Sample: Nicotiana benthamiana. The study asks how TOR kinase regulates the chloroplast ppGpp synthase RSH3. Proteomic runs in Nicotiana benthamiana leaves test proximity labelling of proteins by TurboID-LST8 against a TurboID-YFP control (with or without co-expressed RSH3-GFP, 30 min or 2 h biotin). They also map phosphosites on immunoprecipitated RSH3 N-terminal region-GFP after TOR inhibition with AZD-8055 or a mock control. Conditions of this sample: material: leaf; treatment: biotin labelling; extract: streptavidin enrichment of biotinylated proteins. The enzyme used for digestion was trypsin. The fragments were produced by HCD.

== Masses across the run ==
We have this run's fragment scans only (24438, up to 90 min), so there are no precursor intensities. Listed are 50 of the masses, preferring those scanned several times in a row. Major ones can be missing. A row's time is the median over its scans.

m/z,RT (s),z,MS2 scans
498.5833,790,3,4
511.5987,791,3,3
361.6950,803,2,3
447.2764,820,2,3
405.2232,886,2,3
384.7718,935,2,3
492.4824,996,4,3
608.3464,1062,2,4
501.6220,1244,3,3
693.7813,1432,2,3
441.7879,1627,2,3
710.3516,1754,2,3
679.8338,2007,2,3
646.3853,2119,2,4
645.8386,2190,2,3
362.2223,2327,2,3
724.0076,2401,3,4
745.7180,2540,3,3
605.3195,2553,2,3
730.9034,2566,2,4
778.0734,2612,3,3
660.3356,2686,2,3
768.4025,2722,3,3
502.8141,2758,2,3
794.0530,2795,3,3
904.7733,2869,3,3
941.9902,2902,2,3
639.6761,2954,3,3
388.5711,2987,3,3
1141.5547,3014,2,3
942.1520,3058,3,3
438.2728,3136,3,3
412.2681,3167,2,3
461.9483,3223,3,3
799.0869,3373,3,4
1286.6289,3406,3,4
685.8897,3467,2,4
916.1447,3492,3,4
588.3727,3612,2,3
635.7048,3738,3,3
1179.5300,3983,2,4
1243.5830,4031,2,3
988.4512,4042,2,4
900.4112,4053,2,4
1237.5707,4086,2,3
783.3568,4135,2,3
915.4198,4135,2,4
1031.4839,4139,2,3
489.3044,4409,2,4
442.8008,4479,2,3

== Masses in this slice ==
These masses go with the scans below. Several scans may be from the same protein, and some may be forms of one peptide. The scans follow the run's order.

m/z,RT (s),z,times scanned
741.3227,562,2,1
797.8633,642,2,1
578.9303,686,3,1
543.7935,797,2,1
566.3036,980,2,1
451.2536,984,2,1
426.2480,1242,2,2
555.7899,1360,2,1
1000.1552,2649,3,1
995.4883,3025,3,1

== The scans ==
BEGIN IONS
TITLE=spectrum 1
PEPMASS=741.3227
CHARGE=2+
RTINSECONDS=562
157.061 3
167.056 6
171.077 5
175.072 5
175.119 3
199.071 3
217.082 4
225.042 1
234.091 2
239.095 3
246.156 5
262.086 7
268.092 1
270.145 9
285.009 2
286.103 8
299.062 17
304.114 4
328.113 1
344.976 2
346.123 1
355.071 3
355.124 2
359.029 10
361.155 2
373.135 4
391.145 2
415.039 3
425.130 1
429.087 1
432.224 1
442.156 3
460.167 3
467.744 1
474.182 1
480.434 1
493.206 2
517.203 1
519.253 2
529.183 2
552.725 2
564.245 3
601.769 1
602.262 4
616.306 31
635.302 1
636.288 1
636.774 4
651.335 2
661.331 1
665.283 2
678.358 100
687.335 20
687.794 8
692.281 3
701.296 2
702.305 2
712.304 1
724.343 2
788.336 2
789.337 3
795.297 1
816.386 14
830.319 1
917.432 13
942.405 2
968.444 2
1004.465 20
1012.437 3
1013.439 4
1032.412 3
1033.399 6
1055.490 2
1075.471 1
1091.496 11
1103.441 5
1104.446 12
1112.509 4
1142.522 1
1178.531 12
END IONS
First choice: SSESSSTEAPSGEAR
Conf.: very high, 99%
Assignments: y1 175.119; y2 246.156; y4 432.224; y5 519.253; y6 616.306; y7 687.335; y8 816.386; y9 917.432; y10 1004.465; y11 1091.496; y12 1178.531; b2 175.072; b3 304.114; b4 391.145; b8 795.297; b2-18 157.061; b3-18 286.103; b4-18 373.135; b5-18 460.167; b11-18 1032.412

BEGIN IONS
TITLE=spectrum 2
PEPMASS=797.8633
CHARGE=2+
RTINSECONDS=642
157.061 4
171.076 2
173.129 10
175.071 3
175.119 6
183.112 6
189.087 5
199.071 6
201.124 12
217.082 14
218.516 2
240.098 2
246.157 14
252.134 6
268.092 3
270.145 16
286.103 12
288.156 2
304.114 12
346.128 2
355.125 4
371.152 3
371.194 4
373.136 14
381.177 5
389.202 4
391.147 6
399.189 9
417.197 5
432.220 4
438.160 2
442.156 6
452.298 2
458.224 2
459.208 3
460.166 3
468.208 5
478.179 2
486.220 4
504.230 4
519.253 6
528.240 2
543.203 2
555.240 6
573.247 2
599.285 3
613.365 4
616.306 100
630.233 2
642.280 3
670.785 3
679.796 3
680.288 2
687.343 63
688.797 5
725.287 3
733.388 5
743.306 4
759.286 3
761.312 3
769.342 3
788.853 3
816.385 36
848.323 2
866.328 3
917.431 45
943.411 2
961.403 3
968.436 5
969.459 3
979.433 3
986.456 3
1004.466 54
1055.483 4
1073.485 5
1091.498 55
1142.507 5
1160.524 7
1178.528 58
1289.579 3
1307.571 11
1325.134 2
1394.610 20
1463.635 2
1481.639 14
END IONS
Compared with scan 1, the neutral mass is about 113.08 Da heavier. Recurring here: that scan's y5, y6, y7, y8, y9, y10, y11 and y12. Shifted by that mass: that scan's b2 to 288.156 (b3 here), b3 to 417.197 (b4 here), b4 to 504.230 (b5 here).
First choice: ISSESSSTEAPSGEAR
Conf.: very high, 99%
Assignments: y1 175.119; y2 246.157; y4 432.220; y5 519.253; y6 616.306; y7 687.343; y8 816.385; y9 917.431; y10 1004.466; y11 1091.498; y12 1178.528; y13 1307.571; y14 1394.610; y15 1481.639; b2 201.124; b3 288.156; b4 417.197; b5 504.230; y6-17 599.285; y10-18 986.456; y11-18 1073.485; y12-18 1160.524; y14-18^2+ 688.797; y15-18 1463.635; b2-18 183.112; b3-18 270.145; b4-18 399.189; b5-18 486.220; b6-18 573.247; a2 173.129; a4 389.202; parent-18^2+ 788.853; int(SS-18) 157.061; int(ST-18) 171.076; int(SS) 175.071; int(ST) 189.087; int(SE-18) 199.071; int(SE) 217.082; int(SSE-18) 286.103; int(SSE) 304.114; int(SSES) 391.147

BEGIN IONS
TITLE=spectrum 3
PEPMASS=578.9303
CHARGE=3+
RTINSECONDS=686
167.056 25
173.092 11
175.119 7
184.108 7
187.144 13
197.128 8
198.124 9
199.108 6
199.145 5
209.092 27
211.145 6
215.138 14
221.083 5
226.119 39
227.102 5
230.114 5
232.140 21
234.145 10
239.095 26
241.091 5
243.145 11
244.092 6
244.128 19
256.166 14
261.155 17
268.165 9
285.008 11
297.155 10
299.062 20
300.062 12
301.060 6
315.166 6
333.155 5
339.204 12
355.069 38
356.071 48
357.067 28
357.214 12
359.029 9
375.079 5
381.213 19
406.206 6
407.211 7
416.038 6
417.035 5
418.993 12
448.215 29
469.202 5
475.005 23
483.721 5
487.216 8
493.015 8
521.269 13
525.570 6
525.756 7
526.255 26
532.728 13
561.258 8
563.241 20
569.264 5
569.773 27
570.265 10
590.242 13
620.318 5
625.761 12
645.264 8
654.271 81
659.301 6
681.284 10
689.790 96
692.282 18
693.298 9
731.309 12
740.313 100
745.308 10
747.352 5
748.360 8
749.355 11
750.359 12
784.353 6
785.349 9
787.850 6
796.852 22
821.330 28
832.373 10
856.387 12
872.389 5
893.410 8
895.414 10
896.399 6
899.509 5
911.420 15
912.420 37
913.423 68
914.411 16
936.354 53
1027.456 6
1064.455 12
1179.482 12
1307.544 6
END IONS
First choice: AALTAGADKDEEDSEGR
Conf.: very high, 99%
Assignments: y1 175.119; y2 232.140; y4 448.215; y5 563.241; y6 692.282; y7 821.330; y8 936.354; y9 1064.455; y9^2+ 532.728; y10 1179.482; y10^2+ 590.242; y11^2+ 625.761; y12 1307.544; y12^2+ 654.271; y13^2+ 689.790; y14^2+ 740.313; y15^2+ 796.852; y16^2+ 832.373; b3 256.166; b4 357.214; y12-18^2+ 645.264; y14-18^2+ 731.309; y15-18^2+ 787.850; b4-18 339.204; int(TAG) 230.114; int(GAD) 244.092; int(ADK) 315.166

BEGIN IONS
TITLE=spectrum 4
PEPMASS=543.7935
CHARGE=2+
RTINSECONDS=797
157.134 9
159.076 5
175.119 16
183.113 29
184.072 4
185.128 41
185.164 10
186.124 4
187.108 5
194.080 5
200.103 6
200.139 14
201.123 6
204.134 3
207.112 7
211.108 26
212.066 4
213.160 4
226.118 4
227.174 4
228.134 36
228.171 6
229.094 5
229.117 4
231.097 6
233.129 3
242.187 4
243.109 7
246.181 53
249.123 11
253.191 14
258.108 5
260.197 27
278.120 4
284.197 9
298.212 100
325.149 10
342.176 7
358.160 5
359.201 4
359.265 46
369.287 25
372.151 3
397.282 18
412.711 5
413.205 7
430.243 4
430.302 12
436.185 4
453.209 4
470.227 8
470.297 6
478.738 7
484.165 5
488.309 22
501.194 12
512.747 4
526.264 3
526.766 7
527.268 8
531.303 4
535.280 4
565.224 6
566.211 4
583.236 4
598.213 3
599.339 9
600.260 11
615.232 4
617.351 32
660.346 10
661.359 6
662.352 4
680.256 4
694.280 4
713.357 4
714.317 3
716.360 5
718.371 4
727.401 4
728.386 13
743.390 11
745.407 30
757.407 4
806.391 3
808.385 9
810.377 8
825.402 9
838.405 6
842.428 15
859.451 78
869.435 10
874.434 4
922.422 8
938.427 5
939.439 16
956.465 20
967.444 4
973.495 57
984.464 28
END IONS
First choice: LNNQEEVLK
Conf.: very high, 99%
Assignments: y2 260.197; y3 359.265; y4 488.309; y5 617.351; y6 745.407; y7 859.451; y8 973.495; b2 228.134; b3 342.176; y2-18 242.187; y4-18 470.297; y5-18 599.339; y6-18 727.401; y6-17 728.386; y7-17 842.428; y8-17 956.465; y8-17^2+ 478.738; b2-17 211.108; b3-17 325.149; b4-17 453.209; a2 200.139; parent-17^2+ 535.280; int(VL-28) 185.164; int(EV-28) 201.123; int(VL) 213.160; int(NN) 229.094; int(EV) 229.117; int(NQ) 243.109; int(QE) 258.108; int(EEV) 358.160; int(NQE) 372.151; int(NQEE) 501.194

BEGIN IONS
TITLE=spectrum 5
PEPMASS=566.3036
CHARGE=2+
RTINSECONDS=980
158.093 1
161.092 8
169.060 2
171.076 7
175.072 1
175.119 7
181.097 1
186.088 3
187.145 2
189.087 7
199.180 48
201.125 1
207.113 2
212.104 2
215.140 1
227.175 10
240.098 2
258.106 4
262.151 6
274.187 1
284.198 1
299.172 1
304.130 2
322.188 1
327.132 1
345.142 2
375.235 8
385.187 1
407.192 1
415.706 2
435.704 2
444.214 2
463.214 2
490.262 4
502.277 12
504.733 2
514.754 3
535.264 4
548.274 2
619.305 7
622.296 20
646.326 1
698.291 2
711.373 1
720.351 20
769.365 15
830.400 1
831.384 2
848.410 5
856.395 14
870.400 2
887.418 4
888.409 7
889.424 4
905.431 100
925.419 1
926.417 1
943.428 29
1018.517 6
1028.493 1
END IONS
First choice: LIGQTEDISR
Conf.: very high, 99%
Assignments: y1 175.119; y2 262.151; y3 375.235; y4 490.262; y5 619.305; y6 720.351; y7 848.410; y8 905.431; y9 1018.517; b2 227.175; b3 284.198; y1-17 158.093; y7-18 830.400; y7-17 831.384; y7-18^2+ 415.706; y8-18 887.418; y8-17 888.409; y8-18^2+ 444.214; a2 199.180; int(GQ) 186.088; int(IS) 201.125; int(IGQ) 299.172
Probable second peptide in the scan: STSSFSC[Carbamidomethyl]LSR/2 at m/z 566.26, with b2 189.087; y4 535.264; y5 622.296; y6 769.365; y7 856.395; y8 943.428

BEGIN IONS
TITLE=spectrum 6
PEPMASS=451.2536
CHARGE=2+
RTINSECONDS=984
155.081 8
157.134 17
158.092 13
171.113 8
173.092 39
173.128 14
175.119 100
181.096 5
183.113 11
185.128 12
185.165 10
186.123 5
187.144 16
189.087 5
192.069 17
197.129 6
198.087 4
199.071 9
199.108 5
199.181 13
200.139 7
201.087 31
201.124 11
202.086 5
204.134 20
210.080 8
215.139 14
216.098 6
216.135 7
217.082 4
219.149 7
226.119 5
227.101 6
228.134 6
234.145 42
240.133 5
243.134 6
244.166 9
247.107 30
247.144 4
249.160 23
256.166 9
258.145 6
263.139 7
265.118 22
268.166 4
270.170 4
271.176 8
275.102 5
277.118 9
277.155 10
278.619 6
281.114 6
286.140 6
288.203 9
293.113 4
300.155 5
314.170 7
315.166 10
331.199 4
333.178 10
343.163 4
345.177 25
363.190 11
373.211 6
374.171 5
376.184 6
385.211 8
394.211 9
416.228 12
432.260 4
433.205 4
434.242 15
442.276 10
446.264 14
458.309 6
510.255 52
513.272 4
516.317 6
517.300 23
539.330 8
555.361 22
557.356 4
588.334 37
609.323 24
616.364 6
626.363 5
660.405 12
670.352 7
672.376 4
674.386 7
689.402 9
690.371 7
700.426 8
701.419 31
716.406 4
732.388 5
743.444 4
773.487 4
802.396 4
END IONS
First choice: AEIAALEGK
Conf.: very high, 99%
Assignments: y2 204.134; y3 333.178; y4 446.264; y5 517.300; y6 588.334; y7 701.419; b2 201.087; b3 314.170; b4 385.211; y2-18 186.123; y3-18 315.166; a2 173.092

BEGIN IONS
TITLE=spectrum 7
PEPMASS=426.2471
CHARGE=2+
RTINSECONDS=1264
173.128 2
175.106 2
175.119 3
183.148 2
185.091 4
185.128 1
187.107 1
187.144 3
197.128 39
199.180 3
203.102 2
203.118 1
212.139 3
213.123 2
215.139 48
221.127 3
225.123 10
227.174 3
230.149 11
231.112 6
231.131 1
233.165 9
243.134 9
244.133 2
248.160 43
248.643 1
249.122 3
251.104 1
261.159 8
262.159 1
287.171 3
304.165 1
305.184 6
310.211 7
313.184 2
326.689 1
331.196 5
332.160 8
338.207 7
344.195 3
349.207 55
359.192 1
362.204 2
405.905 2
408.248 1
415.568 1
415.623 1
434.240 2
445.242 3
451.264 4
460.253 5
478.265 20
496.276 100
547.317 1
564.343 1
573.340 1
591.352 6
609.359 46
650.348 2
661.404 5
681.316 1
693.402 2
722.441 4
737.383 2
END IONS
First choice: ELIFTTK
Conf.: very high, 99%
Assignments: y2 248.160; y3 349.207; y4 496.276; y4^2+ 248.643; y5 609.359; y5^2+ 305.184; y6 722.441; b2 243.134; y2-18 230.149; y2-17 231.131; y3-18 331.196; y4-18 478.265; y5-18 591.352; b2-18 225.123; b3-18 338.207; a2 215.139; int(TT-28) 175.106; int(TT-18) 185.091; int(LI-28) 199.180; int(TT) 203.102; int(FT-28) 221.127; int(LI) 227.174; int(FT-18) 231.112; int(IF-28) 233.165; int(FT) 249.122; int(IF) 261.159; int(IFT-18) 344.195; int(IFT) 362.204

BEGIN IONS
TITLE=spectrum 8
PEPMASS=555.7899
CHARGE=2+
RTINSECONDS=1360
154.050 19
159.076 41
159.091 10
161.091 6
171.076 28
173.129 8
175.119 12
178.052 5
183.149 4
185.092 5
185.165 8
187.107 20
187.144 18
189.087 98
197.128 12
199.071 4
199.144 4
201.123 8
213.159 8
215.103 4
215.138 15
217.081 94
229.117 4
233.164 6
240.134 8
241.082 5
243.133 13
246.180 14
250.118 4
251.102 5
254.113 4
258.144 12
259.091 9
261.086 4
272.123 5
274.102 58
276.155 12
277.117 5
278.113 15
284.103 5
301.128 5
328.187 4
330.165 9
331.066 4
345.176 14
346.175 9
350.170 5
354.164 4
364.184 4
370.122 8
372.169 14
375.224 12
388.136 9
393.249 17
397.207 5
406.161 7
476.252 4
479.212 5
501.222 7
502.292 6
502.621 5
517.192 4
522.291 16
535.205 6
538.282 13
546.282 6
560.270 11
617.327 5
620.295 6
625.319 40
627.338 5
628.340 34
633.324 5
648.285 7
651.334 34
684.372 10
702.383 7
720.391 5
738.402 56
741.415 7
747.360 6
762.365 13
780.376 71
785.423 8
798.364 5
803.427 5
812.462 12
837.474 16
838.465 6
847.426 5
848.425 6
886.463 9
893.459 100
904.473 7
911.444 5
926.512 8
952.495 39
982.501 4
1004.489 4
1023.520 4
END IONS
First choice: SADVISYVEK
Conf.: very high, 99%
Assignments: y2 276.155; y3 375.224; y4 538.282; y5 625.319; y6 738.402; y7 837.474; y8 952.495; y9 1023.520; b2 159.076; b3 274.102; y2-18 258.144; y6-18 720.391; int(DVI) 328.187; int(ISY-18) 346.175; int(SYV) 350.170; int(ISY) 364.184; int(SYVE) 479.212
Probable second peptide in the scan: SELEEEFVK/2 at m/z 555.27, with b2 217.081; y2 246.180; b3 330.165; y3 393.249; y4 522.291; y5 651.334; y6 780.376; y7 893.459

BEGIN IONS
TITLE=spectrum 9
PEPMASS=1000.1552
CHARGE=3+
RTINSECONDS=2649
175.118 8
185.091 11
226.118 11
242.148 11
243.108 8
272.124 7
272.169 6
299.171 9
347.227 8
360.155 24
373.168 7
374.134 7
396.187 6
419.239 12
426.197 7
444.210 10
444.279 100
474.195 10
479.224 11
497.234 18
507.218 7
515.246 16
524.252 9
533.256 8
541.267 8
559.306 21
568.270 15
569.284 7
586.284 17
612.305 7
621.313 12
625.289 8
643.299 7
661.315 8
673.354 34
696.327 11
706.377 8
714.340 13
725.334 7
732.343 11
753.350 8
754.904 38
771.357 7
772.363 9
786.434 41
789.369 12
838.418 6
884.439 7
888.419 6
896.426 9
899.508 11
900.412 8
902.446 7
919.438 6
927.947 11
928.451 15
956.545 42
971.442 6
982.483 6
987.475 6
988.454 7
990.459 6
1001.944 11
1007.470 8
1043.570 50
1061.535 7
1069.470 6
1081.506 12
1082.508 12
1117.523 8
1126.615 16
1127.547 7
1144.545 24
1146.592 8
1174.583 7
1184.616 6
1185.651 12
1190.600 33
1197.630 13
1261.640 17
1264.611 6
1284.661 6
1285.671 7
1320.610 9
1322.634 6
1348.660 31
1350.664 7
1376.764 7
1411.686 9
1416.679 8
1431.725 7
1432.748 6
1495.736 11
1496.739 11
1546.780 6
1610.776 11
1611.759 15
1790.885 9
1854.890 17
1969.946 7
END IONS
First choice: TTSTAAAGAGLQNPFDFSAM[Oxidation]SGLLNDPSIK
Conf.: very high, 99%
Assignments: y3 347.227; y4 444.279; y5 559.306; y6 673.354; y7 786.434; y8 899.508; y9 956.545; y10 1043.570; y11 1190.600; y12 1261.640; y13 1348.660; y14 1495.736; y15 1610.776; y17 1854.890; y17^2+ 927.947; b6 533.256; b8 661.315; b9 732.343; b10 789.369; b11 902.446; b13 1144.545; y17-64 1790.885; y17-17^2+ 919.438; b2-18 185.091; b3-18 272.124; b4-18 373.168; b5-18 444.210; b6-18 515.246; b7-18 586.284; b8-18 643.299; b9-18 714.340; b10-18 771.357; b11-18 884.439; b13-17 1127.547; int(LQ) 242.148; int(QN) 243.108; int(GLQ) 299.171; int(PFD) 360.155; int(NPFD) 474.195; int(PFDF) 507.218; y17^2+ isotope 928.451; y14 isotope 1496.739

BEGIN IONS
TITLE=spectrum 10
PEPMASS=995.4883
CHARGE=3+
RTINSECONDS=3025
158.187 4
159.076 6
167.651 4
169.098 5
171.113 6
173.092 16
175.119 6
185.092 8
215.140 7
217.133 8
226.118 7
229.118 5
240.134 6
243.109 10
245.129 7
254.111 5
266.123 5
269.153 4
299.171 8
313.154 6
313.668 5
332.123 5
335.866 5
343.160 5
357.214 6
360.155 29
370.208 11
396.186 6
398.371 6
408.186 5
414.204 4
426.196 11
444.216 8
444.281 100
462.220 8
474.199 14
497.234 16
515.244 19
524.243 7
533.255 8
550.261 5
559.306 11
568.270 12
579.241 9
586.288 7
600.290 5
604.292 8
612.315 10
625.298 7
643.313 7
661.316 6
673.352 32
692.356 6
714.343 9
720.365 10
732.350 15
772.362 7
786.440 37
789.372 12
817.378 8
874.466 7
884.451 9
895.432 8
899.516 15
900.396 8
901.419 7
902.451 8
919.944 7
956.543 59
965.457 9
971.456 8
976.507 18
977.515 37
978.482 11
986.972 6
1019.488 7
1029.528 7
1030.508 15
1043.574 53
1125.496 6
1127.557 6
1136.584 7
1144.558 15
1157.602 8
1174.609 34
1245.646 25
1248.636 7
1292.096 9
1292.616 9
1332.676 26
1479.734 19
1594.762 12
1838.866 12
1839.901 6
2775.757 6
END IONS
First choice: TTSTAAAGAGLQNPFDFSAMSGLLNDPSIK at M+2
Conf.: very high, 98%
Assignments: y4 444.281; y5 559.306; y6 673.352; y7 786.440; y8 899.516; y9 956.543; y10 1043.574; y11 1174.609; y12 1245.646; y13 1332.676; y14 1479.734; y15 1594.762; y17 1838.866; y17^2+ 919.944; b5 462.220; b6 533.255; b7 604.292; b8 661.316; b9 732.350; b10 789.372; b11 902.451; b12 1030.508; b13 1144.558; y11-17 1157.602; b2-18 185.092; b5-18 444.216; b6-18 515.244; b7-18 586.288; b8-18 643.313; b9-18 714.343; b11-18 884.451; a11 874.466; int(SA) 159.076; int(GL) 171.113; int(TA) 173.092; int(PF-28) 217.133; int(QN) 243.109; int(PF) 245.129; int(GLQ) 299.171; int(LND) 343.160; int(PFD) 360.155; int(AGLQ) 370.208; int(NPFD) 474.199

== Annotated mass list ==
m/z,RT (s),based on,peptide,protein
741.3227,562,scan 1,SSESSSTEAPSGEAR,Ankyrin repeat domain containing protein 2 (A0A0A7EAV4)
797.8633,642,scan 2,ISSESSSTEAPSGEAR,Ankyrin repeat domain containing protein 2 (A0A0A7EAV4)
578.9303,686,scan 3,AALTAGADKDEEDSEGR,Ankyrin repeat domain containing protein 2 (A0A0A7EAV4)
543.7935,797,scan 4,LNNQEEVLK,Ankyrin repeat domain containing protein 2 (A0A0A7EAV4) (or a close relative)
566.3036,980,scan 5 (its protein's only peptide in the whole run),LIGQTEDISR,Protein DETOXIFICATION (A0A1U7VV95) (rests on one peptide)
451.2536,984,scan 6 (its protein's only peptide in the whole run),AEIAALEGK,Peroxisomal nicotinamide adenine dinucleotide carrier-like (A0A1U7UXB5) (rests on one peptide)
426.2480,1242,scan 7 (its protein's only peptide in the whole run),ELIFTTK,Uncharacterized protein LOC104247074 (A0A1U7YH98) (rests on one peptide)
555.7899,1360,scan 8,SADVISYVEK,CCR4-NOT transcription complex subunit 10 (A0A1U7WWH0)
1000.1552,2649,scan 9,TTSTAAAGAGLQNPFDFSAM[Oxidation]SGLLNDPSIK,Ankyrin repeat domain containing protein 2 (A0A0A7EAV4)
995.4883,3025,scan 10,TTSTAAAGAGLQNPFDFSAMSGLLNDPSIK at M+2,Ankyrin repeat domain containing protein 2 (A0A0A7EAV4)

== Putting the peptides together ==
- Scans 1, 2, 3, 4, 9 and 10: 5 peptides of Ankyrin repeat domain containing protein 2 (ANKr_2, A0A0A7EAV4, Nicotiana benthamiana). These scans cover residues 24-69, 244-260 and 334-342 of its 350 residues. 1 of the peptides could also come from a close relative.